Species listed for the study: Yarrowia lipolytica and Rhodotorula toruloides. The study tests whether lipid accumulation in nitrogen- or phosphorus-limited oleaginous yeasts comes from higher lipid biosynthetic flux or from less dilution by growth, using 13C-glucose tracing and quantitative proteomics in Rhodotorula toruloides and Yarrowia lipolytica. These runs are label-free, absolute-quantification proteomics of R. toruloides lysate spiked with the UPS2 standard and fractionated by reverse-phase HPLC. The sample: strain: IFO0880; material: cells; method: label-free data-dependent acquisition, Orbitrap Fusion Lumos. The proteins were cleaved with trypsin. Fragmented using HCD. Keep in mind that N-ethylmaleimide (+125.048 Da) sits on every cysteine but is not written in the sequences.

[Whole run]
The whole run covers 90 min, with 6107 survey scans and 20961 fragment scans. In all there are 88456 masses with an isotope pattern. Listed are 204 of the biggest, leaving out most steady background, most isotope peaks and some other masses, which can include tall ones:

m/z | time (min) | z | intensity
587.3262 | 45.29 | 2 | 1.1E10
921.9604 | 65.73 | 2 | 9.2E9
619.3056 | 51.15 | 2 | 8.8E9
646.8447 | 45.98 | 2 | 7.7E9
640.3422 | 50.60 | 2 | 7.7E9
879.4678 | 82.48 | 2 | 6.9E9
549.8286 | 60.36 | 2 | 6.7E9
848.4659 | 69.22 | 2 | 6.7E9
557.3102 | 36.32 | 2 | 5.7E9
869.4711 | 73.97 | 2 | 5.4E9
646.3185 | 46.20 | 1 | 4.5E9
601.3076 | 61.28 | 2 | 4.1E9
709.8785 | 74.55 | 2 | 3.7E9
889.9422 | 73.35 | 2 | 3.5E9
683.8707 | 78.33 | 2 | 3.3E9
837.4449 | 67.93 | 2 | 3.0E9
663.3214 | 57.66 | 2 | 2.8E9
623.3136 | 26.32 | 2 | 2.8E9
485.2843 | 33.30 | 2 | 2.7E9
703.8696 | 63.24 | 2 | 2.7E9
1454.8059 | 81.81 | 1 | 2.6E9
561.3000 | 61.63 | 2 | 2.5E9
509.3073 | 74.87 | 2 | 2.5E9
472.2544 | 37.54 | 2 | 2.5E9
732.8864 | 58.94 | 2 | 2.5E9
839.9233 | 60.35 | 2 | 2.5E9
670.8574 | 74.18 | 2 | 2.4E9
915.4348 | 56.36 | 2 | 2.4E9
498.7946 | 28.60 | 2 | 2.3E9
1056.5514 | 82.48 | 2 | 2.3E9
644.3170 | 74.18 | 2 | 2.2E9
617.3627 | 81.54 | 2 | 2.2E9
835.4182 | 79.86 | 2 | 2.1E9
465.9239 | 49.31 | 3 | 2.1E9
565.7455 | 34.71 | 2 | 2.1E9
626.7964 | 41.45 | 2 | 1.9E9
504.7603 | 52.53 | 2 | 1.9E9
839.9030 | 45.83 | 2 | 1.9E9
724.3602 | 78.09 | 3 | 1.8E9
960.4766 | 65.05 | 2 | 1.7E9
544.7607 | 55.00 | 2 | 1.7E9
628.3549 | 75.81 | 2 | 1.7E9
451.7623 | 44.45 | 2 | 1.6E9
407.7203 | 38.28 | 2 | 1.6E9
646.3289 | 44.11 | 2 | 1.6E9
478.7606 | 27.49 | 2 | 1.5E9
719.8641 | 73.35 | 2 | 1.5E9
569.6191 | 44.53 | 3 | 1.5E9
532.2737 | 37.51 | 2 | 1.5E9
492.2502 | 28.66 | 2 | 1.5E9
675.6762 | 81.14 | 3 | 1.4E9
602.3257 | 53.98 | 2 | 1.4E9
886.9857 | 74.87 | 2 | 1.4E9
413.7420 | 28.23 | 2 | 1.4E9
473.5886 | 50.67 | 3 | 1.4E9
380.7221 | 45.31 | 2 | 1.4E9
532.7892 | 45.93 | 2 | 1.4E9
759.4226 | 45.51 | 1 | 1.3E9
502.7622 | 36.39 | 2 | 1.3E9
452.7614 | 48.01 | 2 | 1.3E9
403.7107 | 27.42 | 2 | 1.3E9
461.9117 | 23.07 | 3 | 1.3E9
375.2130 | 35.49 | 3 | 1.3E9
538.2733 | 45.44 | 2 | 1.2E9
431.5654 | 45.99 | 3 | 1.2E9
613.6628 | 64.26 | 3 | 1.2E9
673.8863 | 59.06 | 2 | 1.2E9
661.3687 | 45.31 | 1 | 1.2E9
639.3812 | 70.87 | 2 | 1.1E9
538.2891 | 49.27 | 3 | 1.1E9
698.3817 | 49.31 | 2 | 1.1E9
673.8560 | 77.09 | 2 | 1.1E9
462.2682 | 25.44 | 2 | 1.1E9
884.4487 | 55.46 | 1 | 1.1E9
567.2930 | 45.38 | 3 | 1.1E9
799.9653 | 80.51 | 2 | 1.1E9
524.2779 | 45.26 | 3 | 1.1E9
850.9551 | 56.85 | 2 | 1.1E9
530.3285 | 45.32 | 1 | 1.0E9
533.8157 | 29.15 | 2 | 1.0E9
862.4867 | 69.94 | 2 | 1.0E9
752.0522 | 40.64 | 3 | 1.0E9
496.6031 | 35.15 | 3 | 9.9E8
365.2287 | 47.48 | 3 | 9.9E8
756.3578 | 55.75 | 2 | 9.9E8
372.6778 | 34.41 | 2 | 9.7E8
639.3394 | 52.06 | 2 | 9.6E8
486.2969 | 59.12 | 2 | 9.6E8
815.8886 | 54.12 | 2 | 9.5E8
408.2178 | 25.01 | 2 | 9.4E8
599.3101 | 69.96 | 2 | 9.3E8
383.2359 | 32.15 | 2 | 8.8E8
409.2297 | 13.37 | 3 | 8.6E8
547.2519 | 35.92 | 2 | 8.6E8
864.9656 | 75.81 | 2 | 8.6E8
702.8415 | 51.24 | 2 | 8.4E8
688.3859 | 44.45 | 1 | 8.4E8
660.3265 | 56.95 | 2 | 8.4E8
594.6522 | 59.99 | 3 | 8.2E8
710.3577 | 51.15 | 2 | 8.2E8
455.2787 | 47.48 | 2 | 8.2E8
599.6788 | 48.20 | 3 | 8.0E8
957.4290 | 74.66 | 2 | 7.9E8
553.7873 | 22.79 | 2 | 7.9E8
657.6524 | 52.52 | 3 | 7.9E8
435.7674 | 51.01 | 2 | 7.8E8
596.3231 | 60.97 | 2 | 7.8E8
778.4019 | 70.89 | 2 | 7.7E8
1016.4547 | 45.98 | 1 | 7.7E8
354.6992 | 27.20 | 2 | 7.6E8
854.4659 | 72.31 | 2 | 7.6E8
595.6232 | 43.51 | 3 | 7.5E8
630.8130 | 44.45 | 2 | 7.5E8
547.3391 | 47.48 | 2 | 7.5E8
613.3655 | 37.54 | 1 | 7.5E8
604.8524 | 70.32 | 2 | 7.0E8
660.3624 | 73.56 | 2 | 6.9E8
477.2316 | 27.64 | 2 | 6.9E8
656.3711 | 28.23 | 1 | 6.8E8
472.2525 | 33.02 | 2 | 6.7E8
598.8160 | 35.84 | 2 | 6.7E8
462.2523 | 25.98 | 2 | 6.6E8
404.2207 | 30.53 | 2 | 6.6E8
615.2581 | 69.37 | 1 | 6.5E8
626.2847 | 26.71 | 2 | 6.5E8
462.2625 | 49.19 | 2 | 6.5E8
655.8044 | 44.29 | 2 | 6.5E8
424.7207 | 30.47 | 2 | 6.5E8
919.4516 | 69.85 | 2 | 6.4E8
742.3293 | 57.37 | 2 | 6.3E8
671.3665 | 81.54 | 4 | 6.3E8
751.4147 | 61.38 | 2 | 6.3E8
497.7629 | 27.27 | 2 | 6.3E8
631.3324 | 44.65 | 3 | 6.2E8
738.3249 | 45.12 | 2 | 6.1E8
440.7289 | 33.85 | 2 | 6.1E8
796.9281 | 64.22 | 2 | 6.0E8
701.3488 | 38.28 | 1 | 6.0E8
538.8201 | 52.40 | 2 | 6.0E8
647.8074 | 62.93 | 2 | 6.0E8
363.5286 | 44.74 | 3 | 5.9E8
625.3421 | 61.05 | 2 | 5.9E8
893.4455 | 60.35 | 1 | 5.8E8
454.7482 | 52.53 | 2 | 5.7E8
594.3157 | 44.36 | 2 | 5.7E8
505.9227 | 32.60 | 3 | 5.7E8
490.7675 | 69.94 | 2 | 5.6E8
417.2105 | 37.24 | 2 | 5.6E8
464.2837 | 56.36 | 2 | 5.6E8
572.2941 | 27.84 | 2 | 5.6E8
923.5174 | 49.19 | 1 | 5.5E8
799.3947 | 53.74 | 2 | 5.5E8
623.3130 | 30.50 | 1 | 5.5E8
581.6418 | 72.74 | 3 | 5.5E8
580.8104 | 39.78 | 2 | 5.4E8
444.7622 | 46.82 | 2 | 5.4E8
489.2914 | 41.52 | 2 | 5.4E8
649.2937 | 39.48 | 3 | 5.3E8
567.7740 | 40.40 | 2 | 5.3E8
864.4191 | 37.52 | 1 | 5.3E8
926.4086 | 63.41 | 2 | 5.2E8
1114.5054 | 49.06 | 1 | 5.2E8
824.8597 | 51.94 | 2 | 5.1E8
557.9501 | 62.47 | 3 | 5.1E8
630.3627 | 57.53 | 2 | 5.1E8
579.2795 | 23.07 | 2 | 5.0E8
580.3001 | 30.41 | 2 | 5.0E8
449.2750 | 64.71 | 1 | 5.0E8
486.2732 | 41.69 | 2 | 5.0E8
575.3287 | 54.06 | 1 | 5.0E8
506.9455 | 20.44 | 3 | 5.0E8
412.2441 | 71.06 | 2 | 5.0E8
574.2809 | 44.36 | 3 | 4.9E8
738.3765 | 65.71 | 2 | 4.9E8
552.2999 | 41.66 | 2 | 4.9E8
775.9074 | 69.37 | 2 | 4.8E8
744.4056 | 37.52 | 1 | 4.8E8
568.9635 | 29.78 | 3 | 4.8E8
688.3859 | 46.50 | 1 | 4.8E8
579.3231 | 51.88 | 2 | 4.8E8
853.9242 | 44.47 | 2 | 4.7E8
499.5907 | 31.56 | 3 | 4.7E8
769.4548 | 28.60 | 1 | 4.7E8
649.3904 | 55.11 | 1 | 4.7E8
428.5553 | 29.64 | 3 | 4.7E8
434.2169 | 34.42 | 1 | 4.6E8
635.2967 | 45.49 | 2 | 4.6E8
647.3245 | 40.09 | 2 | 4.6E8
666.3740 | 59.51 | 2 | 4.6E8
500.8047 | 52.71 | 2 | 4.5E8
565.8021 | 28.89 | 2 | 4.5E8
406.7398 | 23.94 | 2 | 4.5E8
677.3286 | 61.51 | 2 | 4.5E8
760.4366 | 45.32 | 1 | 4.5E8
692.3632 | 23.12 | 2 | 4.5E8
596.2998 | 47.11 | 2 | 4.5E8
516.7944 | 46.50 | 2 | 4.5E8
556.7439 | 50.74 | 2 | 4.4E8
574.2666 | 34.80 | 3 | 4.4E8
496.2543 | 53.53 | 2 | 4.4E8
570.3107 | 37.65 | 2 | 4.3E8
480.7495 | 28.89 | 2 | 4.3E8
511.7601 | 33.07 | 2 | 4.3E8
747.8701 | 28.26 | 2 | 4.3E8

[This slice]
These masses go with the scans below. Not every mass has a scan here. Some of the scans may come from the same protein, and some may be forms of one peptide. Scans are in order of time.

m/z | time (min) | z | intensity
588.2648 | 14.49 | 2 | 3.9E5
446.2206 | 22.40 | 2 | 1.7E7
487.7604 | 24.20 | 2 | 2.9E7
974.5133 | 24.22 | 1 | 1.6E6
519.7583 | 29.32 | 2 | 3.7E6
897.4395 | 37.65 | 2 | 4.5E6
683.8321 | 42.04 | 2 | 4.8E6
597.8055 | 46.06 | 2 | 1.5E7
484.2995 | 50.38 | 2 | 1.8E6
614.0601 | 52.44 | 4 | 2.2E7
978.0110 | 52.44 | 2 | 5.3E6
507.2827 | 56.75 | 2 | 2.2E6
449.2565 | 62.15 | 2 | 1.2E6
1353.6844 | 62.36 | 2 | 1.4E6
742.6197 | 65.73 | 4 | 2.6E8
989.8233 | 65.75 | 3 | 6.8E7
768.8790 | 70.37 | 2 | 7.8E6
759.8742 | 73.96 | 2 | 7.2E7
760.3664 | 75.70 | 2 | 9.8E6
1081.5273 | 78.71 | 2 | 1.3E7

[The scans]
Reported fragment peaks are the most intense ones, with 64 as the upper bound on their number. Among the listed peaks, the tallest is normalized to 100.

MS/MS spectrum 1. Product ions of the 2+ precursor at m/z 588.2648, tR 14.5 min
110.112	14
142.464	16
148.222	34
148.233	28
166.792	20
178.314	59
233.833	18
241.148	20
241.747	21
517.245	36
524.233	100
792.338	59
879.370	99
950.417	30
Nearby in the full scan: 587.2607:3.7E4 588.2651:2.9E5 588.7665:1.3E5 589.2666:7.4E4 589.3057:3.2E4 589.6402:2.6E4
Peptide matches:
- AGPASGSMGGGGGGR 0.90
Protein: RNA helicase (FGENESH: predicted gene_2.18, A0A0K3C806)
Ion assignments: 524.233 y(13)^2, 879.370 y(11), 792.338 y(10), 517.245 y(7)

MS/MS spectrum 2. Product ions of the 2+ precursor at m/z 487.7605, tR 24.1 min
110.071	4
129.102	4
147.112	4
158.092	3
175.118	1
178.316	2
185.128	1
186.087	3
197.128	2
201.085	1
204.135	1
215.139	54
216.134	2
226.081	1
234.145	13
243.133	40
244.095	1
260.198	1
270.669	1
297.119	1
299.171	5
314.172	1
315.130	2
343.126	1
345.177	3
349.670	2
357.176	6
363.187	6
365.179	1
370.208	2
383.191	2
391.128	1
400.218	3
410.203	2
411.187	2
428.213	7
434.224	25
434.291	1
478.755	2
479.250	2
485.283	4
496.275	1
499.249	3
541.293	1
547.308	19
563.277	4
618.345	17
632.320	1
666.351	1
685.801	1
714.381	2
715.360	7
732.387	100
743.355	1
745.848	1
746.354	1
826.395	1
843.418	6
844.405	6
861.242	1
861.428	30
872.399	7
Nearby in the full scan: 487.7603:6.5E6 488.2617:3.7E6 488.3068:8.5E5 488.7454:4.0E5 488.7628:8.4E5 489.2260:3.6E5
Peptide matches:
- LENAIAESK 0.99
Protein: Alpha-1,3-glucosyltransferase (FGENESH: predicted gene_14.165, A0A0K3CM64)
Ion assignments: 732.387 y(7), 215.139 a(2), 243.133 b(2), 861.428 y(8), 434.224 y(4), 547.308 y(5), 618.345 y(6), 234.145 y(2), 428.213 b(4), 715.360 y(7)-17, 357.176 b(3), 844.405 y(8)-17, 843.418 y(8)-18, 363.187 y(3), 299.171 int NAI, 129.102 y(1)-18, 147.112 y(1), 186.087 int NA, 345.177 y(3)-18, 400.218 a(4), 158.092 int NA-28, 479.250 precursor-17^2, 478.755 precursor-18^2, 370.208 int NAIA, 315.130 int ENA, 216.134 y(2)-18, 410.203 b(4)-18, 714.381 y(7)-18, 411.187 b(4)-17, 314.172 int IAE, 297.119 int ENA-18, 226.081 int EN-18, 541.293 b(5), 185.128 int AI, 244.095 int EN, 201.085 int AE

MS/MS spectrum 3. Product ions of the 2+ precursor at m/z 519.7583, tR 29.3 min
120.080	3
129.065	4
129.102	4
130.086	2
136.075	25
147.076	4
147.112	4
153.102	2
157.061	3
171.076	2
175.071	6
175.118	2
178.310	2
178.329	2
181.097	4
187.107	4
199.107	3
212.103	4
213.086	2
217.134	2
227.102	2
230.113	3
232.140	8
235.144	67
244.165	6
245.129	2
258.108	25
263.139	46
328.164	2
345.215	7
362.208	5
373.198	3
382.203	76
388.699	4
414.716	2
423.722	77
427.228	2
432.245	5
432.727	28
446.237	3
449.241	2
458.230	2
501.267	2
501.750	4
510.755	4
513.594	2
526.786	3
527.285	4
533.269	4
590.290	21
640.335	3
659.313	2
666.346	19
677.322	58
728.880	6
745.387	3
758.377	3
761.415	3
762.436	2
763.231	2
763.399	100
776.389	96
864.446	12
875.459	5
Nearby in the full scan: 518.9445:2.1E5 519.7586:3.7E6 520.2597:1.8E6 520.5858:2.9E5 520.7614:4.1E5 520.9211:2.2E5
Peptide matches:
- SSTPFSSPTK 0.99
Protein: Proteophosphoglycan ppg4 (FGENESH: predicted gene_8.253, A0A0K3CIR5)
Ion assignments: 763.399 y(7), 423.722 y(8)-18^2, 382.203 y(7)^2, 432.727 y(8)^2, 258.108 b(3)-18, 666.346 y(6), 864.446 y(8), 345.215 y(3), 175.071 b(2), 432.245 y(4), 147.112 y(1), 147.076 a(2), 510.755 precursor-18^2, 129.102 y(1)-18, 181.097 int TP-18, 199.107 int TP, 157.061 b(2)-18, 120.080 imm F, 745.387 y(7)-18, 373.198 y(7)-18^2, 245.129 int PF, 217.134 int PF-28, 130.086 y(1)-17, 501.267 y(5)-18
Probable second peptide in the scan: YVVSGSVDGR, charge 2, m/z 519.76; its peaks: 175.118 y(1), 232.140 y(2), 263.139 b(2), 362.208 b(3), 446.237 y(4), 449.241 b(4), 533.269 y(5), 590.290 y(6), 677.322 y(7), 776.389 y(8), 875.459 y(9)

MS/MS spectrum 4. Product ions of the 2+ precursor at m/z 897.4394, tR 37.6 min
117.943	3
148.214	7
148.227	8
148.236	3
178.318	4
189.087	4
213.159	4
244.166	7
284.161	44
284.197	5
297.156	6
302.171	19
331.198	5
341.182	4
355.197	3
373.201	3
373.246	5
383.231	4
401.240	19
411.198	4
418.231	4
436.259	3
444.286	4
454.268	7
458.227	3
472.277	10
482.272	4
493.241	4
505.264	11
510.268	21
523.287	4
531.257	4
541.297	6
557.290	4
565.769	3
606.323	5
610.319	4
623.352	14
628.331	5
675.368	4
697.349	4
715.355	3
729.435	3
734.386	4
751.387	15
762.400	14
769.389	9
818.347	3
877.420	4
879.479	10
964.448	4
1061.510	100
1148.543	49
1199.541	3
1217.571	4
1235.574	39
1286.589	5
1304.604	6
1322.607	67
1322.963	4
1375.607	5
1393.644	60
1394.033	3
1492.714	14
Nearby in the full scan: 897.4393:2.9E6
Peptide matches:
- STIVASSSPSDSGLSSSPK 0.99
Protein: Adenosine kinase (FGENESH: predicted gene_1.17, A0A0K3CAI2)
Ion assignments: 1061.510 y(11), 1322.607 y(14), 1393.644 y(15), 1148.543 y(12), 284.161 b(3)-18, 1235.574 y(13), 401.240 b(4), 302.171 b(3), 762.400 y(8), 1492.714 y(16), 505.264 y(5), 472.277 b(5), 454.268 b(5)-18, 244.166 y(2), 541.297 b(6)-18, 1304.604 y(14)-18, 284.197 int IVA, 628.331 b(7)-18, 373.246 a(4), 331.198 y(3), 531.257 y(11)^2, 189.087 b(2), 1217.571 y(13)-18, 213.159 int IV, 383.231 b(4)-18, 675.368 y(7), 418.231 y(4), 877.420 y(9), 565.769 y(12)-18^2, 715.355 b(8)-18

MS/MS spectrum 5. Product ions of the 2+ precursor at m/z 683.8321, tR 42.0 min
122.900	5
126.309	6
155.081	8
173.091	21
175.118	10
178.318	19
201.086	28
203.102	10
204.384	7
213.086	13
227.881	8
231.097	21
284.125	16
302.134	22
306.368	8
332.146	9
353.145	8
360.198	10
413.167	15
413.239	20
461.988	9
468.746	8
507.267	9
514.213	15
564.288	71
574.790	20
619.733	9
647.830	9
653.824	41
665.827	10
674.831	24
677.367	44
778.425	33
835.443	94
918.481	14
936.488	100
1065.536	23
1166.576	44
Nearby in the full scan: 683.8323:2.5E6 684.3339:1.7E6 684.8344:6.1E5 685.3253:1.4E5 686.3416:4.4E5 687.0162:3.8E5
Peptide matches:
- AETETGTLGFANR 0.99
Protein: BY PROTMAP: gi|342319058|gb|EGU11010.1| putative RAD57 protein [Rhodotorula glutinis ATCC 204091] (FGENESH: predicted gene_14.19, A0A0K3CNN9)
Ion assignments: 936.488 y(9), 835.443 y(8), 564.288 y(5), 1166.576 y(11), 677.367 y(6), 778.425 y(7), 201.086 b(2), 674.831 precursor-18^2, 1065.536 y(10), 302.134 b(3), 231.097 int ET, 173.091 a(2), 574.790 y(11)-18^2, 284.125 b(3)-18, 514.213 b(5)-18, 413.167 b(4)-18, 918.481 y(9)-18, 213.086 int ET-18, 203.102 int ET-28, 175.118 y(1), 360.198 y(3), 507.267 y(4), 332.146 int TET, 468.746 y(9)^2

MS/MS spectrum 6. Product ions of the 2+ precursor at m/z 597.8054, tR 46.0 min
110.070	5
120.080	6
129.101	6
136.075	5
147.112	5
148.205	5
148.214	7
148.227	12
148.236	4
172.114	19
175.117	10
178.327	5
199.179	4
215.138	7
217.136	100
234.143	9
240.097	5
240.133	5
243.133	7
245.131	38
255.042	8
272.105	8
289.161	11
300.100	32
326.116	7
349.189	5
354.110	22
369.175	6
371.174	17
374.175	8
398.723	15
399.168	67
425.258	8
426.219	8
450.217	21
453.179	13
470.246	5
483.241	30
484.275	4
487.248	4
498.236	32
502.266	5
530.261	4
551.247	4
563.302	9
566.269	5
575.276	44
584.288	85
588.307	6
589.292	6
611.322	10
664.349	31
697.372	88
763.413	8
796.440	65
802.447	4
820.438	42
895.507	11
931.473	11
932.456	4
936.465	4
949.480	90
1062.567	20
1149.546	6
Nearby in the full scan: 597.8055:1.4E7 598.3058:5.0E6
Peptide matches:
- CAVVITGHNR 0.99
Protein: Adenosine kinase (FGENESH: predicted gene_1.17, A0A0K3CAI2)
Ion assignments: 697.372 y(6), 584.288 y(5), 399.168 b(3), 796.440 y(7), 498.236 b(4), 300.100 b(2), 483.241 y(4), 371.174 a(3), 398.723 y(7)^2, 895.507 y(8), 289.161 y(2), 175.117 y(1), 611.322 b(5), 426.219 y(3), 272.105 a(2), 215.138 int IT, 589.292 precursor-17^2, 349.189 y(6)^2, 110.070 imm H

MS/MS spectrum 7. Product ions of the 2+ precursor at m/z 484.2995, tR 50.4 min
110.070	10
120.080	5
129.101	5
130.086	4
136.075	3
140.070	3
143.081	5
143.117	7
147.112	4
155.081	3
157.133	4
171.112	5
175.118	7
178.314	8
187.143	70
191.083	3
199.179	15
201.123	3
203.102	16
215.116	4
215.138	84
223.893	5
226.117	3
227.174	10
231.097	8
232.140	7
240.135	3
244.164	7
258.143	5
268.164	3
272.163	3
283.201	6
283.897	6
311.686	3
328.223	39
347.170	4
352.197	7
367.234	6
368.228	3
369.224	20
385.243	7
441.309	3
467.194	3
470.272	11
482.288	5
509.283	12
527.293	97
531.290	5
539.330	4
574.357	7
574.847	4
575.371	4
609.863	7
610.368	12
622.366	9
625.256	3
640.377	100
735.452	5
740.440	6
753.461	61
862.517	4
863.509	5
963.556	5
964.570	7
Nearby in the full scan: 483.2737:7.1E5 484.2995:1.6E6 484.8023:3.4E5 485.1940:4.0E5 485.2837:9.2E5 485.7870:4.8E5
Peptide matches:
- TLILGTPPR 0.99
Protein: RNA helicase (FGENESH: predicted gene_2.18, A0A0K3C806)
Ion assignments: 640.377 y(6), 527.293 y(5), 215.138 b(2), 187.143 a(2), 753.461 y(7), 328.223 b(3), 369.224 y(3), 199.179 int LI-28, 509.283 y(5)-18, 470.272 y(4), 227.174 int LI, 622.366 y(6)-18, 143.117 int LG-28, 352.197 y(3)-17, 175.118 y(1), 385.243 int ILGT, 171.112 int LG, 735.452 y(7)-18, 368.228 y(7)-18^2, 441.309 b(4), 311.686 y(6)-18^2

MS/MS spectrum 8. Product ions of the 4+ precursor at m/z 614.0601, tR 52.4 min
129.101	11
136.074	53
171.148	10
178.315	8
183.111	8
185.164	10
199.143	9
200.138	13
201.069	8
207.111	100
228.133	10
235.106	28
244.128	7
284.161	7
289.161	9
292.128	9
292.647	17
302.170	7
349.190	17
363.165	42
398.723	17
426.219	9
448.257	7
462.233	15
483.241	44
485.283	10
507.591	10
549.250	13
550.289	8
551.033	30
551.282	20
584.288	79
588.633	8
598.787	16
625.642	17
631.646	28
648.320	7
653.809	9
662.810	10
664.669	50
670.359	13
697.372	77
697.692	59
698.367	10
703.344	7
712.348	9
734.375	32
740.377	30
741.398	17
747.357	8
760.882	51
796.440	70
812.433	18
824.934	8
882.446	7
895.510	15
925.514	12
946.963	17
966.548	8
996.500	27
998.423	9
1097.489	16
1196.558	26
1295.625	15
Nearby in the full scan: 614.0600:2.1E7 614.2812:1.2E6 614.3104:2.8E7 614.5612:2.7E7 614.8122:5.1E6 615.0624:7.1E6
Compared with scan 6, the neutral mass is about 1258.62 Da heavier. The peaks in common include scan 6's y(3), y(4), y(5), y(6), y(6)^2, y(7), y(7)^2 and y(8).
Peptide matches:
- AYQVVEDKPTGACAVVITGHNR 0.99
Protein: Adenosine kinase (FGENESH: predicted gene_1.17, A0A0K3CAI2)
Ion assignments: 207.111 a(2), 584.288 y(5), 697.372 y(6), 796.440 y(7), 697.692 y(19)^3, 136.074 imm Y, 760.882 y(14)^2, 664.669 y(18)^3, 483.241 y(4), 363.165 b(3), 740.377 y(20)^3, 235.106 b(2), 631.646 y(17)^3, 996.500 y(18)^2, 946.963 y(17)^2, 292.647 y(5)^2, 398.723 y(7)^2, 349.190 y(6)^2, 895.510 y(8), 462.233 b(4), 200.138 int QV-28, 228.133 int QV, 171.148 int VV-28, 507.591 y(14)^3, 426.219 y(3), 292.128 int YQ, 289.161 y(2), 199.143 int VV, 588.633 y(16)^3, 550.289 y(15)^3, 966.548 y(9), 824.934 y(15)^2, 244.128 int DK, 882.446 y(16)^2, 448.257 y(8)^2

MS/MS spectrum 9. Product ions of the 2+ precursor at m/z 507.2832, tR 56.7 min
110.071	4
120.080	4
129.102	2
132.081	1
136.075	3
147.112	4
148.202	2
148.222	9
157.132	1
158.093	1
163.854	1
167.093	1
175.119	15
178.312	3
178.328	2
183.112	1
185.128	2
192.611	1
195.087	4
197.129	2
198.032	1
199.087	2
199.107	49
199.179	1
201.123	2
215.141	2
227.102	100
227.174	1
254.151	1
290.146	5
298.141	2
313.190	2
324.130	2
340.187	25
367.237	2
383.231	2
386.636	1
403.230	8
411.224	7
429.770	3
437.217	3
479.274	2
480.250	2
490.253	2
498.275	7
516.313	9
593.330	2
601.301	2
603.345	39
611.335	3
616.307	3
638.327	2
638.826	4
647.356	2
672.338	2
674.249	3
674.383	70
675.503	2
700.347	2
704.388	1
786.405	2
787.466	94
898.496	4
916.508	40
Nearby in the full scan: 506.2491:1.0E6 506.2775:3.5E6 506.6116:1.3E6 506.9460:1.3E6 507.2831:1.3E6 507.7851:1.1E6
Peptide matches:
- PEIASLIDR 0.99
Protein: Adenosine kinase (FGENESH: predicted gene_1.17, A0A0K3CAI2)
Ion assignments: 227.102 b(2), 787.466 y(7), 674.383 y(6), 199.107 a(2), 916.508 y(8), 603.345 y(5), 340.187 b(3), 175.119 y(1), 516.313 y(4), 403.230 y(3), 411.224 b(4), 498.275 precursor-18^2, 290.146 y(2), 898.496 y(8)-18, 611.335 b(6), 201.123 int SL, 185.128 int IA, 383.231 a(4), 480.250 b(5)-18, 593.330 b(6)-18, 227.174 int LI, 158.093 y(1)-17, 157.132 int IA-28, 199.179 int LI-28, 183.112 int SL-18

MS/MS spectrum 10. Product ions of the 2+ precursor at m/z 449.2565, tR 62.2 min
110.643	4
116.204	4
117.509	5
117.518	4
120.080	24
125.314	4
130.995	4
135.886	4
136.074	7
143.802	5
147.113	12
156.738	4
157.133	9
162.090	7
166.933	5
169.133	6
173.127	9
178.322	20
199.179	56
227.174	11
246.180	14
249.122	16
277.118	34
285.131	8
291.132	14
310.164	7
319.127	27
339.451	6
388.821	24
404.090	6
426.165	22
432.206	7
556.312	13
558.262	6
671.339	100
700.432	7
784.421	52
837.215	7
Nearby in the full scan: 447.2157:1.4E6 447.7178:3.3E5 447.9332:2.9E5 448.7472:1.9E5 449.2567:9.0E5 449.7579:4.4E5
Peptide matches:
- LLDYFVK 0.95
Protein: RHTO0S07e07822g1_1 (RHTO0S_07e07822g, A0A061B608)
Ion assignments: 671.339 y(5), 199.179 a(2), 784.421 y(6), 120.080 imm F, 426.165 int DYF, 246.180 y(2), 556.312 y(4), 147.113 y(1), 227.174 b(2), 136.074 imm Y

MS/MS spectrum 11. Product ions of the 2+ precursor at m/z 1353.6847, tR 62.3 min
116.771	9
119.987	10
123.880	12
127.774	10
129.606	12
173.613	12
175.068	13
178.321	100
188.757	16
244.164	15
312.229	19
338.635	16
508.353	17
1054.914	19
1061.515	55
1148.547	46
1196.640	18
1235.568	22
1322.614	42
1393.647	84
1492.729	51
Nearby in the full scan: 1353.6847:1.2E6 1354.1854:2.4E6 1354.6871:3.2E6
Against scan 4, this peptide measures about 912.49 Da heavier. The peaks in common include that scan's y(2), y(11), y(12), y(13), y(14), y(15) and y(16).
Peptide matches:
- LVVITQGSDSTIVASSSPSDSGLSSSPK 0.90
Protein: Adenosine kinase (FGENESH: predicted gene_1.17, A0A0K3CAI2)
Ion assignments: 1393.647 y(15), 1061.515 y(11), 1492.729 y(16), 1148.547 y(12), 1322.614 y(14), 1235.568 y(13), 312.229 b(3), 508.353 b(5)-18, 244.164 y(2)

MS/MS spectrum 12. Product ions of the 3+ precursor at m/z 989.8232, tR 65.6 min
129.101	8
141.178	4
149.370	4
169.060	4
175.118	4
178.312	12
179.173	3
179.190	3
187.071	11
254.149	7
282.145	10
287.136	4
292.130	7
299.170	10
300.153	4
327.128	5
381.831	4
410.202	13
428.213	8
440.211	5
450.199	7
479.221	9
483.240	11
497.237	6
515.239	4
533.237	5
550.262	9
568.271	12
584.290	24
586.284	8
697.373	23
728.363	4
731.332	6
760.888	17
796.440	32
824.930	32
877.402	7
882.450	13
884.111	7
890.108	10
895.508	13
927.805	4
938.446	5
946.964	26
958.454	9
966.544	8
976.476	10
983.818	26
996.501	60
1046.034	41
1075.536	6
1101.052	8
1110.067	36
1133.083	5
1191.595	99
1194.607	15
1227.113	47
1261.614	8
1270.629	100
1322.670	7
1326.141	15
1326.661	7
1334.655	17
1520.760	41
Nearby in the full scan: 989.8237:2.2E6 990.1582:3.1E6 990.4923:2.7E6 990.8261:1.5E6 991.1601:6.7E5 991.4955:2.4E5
Against scan 8, this peptide measures about 514.24 Da heavier. The peaks in common include scan 8's y(7), y(8), y(9), y(14)^2, y(15)^2, y(16)^2, y(17)^2 and y(18)^2. Moved by the same mass: scan 8's b(3) to 877.402 (b(8) here), b(4) to 976.476 (b(9) here).
Peptide matches:
- EGLQSAYQVVEDKPTGACAVVITGHNR 0.99
Protein: Adenosine kinase (FGENESH: predicted gene_1.17, A0A0K3CAI2)
Ion assignments: 1270.629 y(23)^2, 1191.595 y(21)^2, 996.501 y(18)^2, 1227.113 y(22)^2, 1046.034 y(19)^2, 1520.760 y(14), 1110.067 y(20)^2, 824.930 y(15)^2, 796.440 y(7), 946.964 y(17)^2, 983.818 precursor-18^3, 584.290 y(5), 697.373 y(6), 760.888 y(14)^2, 1334.655 y(24)^2, 1326.141 y(24)-17^2, 1194.607 y(10), 895.508 y(8), 410.202 b(4)-18, 882.450 y(16)^2, 568.271 b(6)-18, 187.071 b(2), 483.240 y(4), 299.170 int GLQ, 976.476 b(9), 282.145 b(3)-18, 890.108 y(24)^3, 958.454 b(9)-18, 1101.052 y(20)-18^2, 428.213 b(4), 586.284 b(6), 1261.614 y(23)-18^2, 966.544 y(9), 292.130 int YQ, 450.199 int QSAY, 877.402 b(8), 1322.670 y(12), 497.237 b(5)-18, 1075.536 b(10), 731.332 b(7)-18, 938.446 y(17)-17^2, 287.136 int QSA, 515.239 b(5), 927.805 y(25)^3, 175.118 y(1), 300.153 b(3), 169.060 b(2)-18

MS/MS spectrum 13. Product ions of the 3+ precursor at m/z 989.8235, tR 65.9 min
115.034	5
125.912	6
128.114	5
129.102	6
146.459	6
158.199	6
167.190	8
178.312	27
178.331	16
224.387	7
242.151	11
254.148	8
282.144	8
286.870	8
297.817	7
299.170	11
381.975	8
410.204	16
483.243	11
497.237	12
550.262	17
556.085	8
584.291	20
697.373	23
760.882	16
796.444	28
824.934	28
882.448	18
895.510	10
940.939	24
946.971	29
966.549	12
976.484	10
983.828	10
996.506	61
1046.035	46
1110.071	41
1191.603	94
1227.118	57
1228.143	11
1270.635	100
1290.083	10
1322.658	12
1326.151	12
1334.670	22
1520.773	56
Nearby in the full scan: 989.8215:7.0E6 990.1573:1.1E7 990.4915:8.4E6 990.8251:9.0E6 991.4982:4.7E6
The same precursor as scan 12 and at about the same time. Recurring here: scan 12's y(17)^2, y(18)^2, y(19)^2, y(20)^2, y(21)^2, y(22)^2, y(23)^2 and y(24)^2.
Peptide matches:
- EGLQSAYQVVEDKPTGACAVVITGHNR 0.99
Protein: Adenosine kinase (FGENESH: predicted gene_1.17, A0A0K3CAI2)
Ion assignments: 1270.635 y(23)^2, 1191.603 y(21)^2, 996.506 y(18)^2, 1227.118 y(22)^2, 1520.773 y(14), 1046.035 y(19)^2, 1110.071 y(20)^2, 946.971 y(17)^2, 824.934 y(15)^2, 796.444 y(7), 697.373 y(6), 1334.670 y(24)^2, 584.291 y(5), 882.448 y(16)^2, 760.882 y(14)^2, 410.204 b(4)-18, 1326.151 y(24)-17^2, 497.237 b(5)-18, 1322.658 y(12), 966.549 y(9), 483.243 y(4), 242.151 int LQ, 299.170 int GLQ, 983.828 precursor-18^3, 976.484 b(9), 895.510 y(8), 282.144 b(3)-18

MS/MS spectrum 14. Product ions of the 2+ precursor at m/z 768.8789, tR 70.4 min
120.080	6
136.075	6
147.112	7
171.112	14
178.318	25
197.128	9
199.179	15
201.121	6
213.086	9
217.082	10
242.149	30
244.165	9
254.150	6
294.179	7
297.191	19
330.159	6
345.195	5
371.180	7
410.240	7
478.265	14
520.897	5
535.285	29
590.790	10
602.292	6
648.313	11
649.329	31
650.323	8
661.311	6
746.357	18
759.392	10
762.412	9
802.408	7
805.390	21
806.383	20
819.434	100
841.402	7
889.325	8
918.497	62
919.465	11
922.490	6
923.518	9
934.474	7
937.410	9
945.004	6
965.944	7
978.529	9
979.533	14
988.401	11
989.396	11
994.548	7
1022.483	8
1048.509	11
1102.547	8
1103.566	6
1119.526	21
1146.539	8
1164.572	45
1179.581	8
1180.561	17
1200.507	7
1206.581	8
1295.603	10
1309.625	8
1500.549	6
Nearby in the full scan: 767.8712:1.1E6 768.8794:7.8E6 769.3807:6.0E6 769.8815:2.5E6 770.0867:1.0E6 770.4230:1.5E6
Peptide matches:
- LGAM(ox)CVGLNGPSFK as its M+2 isotope 0.90
Protein: Adenosine kinase (FGENESH: predicted gene_1.17, A0A0K3CAI2)
Ion assignments: 819.434 y(8), 918.497 y(9), 649.329 y(6), 242.149 b(3), 535.285 y(5), 171.112 b(2), 478.265 y(4), 762.412 y(7), 1146.539 y(10), 802.408 y(8)-17, 371.180 b(4)-18, 294.179 y(2), 147.112 y(1), 120.080 imm F

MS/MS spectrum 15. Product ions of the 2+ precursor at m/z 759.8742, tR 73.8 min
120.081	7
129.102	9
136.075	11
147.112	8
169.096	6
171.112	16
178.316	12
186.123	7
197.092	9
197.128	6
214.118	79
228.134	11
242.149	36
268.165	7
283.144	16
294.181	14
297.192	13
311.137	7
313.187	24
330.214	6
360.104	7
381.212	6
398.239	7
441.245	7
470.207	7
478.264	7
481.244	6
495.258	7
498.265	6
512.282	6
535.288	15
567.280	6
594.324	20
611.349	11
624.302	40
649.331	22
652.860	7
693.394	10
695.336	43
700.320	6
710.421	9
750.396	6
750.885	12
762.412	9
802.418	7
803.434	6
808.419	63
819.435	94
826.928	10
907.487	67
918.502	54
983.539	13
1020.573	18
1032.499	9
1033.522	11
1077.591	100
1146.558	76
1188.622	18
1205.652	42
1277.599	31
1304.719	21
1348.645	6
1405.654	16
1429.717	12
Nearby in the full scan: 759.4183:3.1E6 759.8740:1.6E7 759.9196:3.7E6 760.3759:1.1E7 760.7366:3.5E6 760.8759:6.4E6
Peptide matches:
- LGAMCVGLNGPSFK 0.99
Protein: Adenosine kinase (FGENESH: predicted gene_1.17, A0A0K3CAI2)
Ion assignments: 819.435 y(8), 1146.558 y(10), 918.502 y(9), 242.149 b(3), 1277.599 y(11), 649.331 y(6), 171.112 b(2), 1405.654 y(13), 535.288 y(5), 294.181 y(2), 762.412 y(7), 129.102 y(1)-18, 147.112 y(1), 478.264 y(4), 120.081 imm F, 1348.645 y(12), 700.320 b(6), 381.212 y(3)

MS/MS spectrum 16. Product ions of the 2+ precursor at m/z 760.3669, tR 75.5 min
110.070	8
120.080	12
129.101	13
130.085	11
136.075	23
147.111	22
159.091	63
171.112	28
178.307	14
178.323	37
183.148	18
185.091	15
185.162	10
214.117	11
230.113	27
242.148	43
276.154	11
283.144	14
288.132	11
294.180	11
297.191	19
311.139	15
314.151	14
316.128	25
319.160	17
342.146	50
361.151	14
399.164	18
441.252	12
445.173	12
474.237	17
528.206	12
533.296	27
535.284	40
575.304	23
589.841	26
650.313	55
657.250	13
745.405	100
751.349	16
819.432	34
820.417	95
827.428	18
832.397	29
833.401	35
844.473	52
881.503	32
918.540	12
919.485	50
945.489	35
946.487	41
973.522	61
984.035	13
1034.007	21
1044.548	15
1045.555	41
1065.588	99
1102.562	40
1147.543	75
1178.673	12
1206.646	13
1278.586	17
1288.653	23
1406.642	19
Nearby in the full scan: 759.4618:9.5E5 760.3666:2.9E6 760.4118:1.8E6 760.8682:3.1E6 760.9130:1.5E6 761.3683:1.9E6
Relative to scan 15, this peptide measures about 0.99 Da heavier. The peaks in common include that scan's b(2), b(3), y(1), y(2) and y(5). Moved by the same mass: that scan's y(6) to 650.313, y(8) to 820.417, y(9) to 919.485, y(10) to 1147.543, y(11) to 1278.586.
Peptide matches:
- LGAMCVGLN(deam)GPSFK 0.99
Protein: Adenosine kinase (FGENESH: predicted gene_1.17, A0A0K3CAI2)
Ion assignments: 820.417 y(8), 1147.543 y(10), 650.313 y(6), 919.485 y(9), 242.148 b(3), 535.284 y(5), 171.112 b(2), 147.111 y(1), 1406.642 y(13), 1278.586 y(11), 751.349 precursor-18^2, 129.101 y(1)-18, 120.080 imm F, 130.085 y(1)-17, 294.180 y(2)

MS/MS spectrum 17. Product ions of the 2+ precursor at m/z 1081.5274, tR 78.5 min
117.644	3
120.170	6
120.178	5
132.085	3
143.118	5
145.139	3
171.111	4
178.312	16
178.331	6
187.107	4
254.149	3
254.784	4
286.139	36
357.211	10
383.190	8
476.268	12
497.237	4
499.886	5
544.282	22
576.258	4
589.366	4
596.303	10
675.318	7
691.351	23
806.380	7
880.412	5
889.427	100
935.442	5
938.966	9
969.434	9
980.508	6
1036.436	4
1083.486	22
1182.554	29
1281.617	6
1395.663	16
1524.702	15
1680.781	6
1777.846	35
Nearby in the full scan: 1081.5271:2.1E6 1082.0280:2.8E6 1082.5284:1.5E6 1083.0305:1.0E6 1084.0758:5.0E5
Peptide matches:
- GIDVPGVENVVNYDFPNGTR 0.99
Protein: RNA helicase (FGENESH: predicted gene_2.18, A0A0K3C806)
Ion assignments: 889.427 y(16)^2, 286.139 b(3), 1777.846 y(16), 1182.554 y(10), 691.351 y(6), 1083.486 y(9), 544.282 y(5), 1395.663 y(12), 1524.702 y(13), 596.303 int PGVENV, 969.434 y(8), 938.966 y(17)^2, 383.190 int PGVE, 806.380 y(7), 980.508 b(10), 1281.617 y(11), 1680.781 y(15), 143.118 a(2), 880.412 y(16)-18^2, 497.237 int PGVEN, 171.111 b(2), 254.149 int VPG

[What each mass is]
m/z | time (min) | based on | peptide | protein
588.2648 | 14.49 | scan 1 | AGPASGSMGGGGGGR | RNA helicase (A0A0K3C806)
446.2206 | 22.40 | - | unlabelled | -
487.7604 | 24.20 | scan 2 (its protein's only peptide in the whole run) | LENAIAESK | Alpha-1,3-glucosyltransferase (A0A0K3CM64) (rests on one peptide)
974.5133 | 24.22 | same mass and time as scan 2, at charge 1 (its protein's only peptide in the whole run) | LENAIAESK | Alpha-1,3-glucosyltransferase (A0A0K3CM64) (rests on one peptide)
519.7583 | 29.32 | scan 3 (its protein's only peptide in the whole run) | SSTPFSSPTK | Proteophosphoglycan ppg4 (A0A0K3CIR5) (rests on one peptide)
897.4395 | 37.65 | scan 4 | STIVASSSPSDSGLSSSPK | Adenosine kinase (A0A0K3CAI2)
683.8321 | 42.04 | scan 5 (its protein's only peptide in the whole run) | AETETGTLGFANR | BY PROTMAP: gi|342319058|gb|EGU11010.1| putative RAD57 protein [Rhodotorula glutinis ATCC 204091] (A0A0K3CNN9) (rests on one peptide)
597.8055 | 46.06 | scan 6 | CAVVITGHNR | Adenosine kinase (A0A0K3CAI2)
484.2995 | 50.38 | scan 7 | TLILGTPPR | RNA helicase (A0A0K3C806)
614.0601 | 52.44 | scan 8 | AYQVVEDKPTGACAVVITGHNR | Adenosine kinase (A0A0K3CAI2)
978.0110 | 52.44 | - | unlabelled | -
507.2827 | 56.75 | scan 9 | PEIASLIDR | Adenosine kinase (A0A0K3CAI2)
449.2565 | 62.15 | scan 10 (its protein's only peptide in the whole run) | LLDYFVK | RHTO0S07e07822g1_1 (A0A061B608) (rests on one peptide)
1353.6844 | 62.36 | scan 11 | LVVITQGSDSTIVASSSPSDSGLSSSPK | Adenosine kinase (A0A0K3CAI2)
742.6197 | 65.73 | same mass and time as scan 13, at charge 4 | EGLQSAYQVVEDKPTGACAVVITGHNR | Adenosine kinase (A0A0K3CAI2)
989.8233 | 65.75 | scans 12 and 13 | EGLQSAYQVVEDKPTGACAVVITGHNR | Adenosine kinase (A0A0K3CAI2)
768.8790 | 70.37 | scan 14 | LGAM(ox)CVGLNGPSFK as its M+2 isotope | Adenosine kinase (A0A0K3CAI2)
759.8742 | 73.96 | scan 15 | LGAMCVGLNGPSFK | Adenosine kinase (A0A0K3CAI2)
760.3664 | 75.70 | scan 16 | LGAMCVGLN(deam)GPSFK | Adenosine kinase (A0A0K3CAI2)
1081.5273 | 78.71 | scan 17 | GIDVPGVENVVNYDFPNGTR | RNA helicase (A0A0K3C806)

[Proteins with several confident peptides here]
- Scans 1, 7 and 17: 3 peptides of RNA helicase (FGENESH: predicted gene_2.18, A0A0K3C806). These scans cover residues 493-512, 572-580 and 1005-1019 of its 1021 residues.
- Scans 4, 6, 8, 9, 11, 12, 13, 14, 15 and 16: 7 peptides of Adenosine kinase (FGENESH: predicted gene_1.17, A0A0K3CAI2). These scans cover residues 103-129, 149-157, 257-284 and 330-343 of its 350 residues.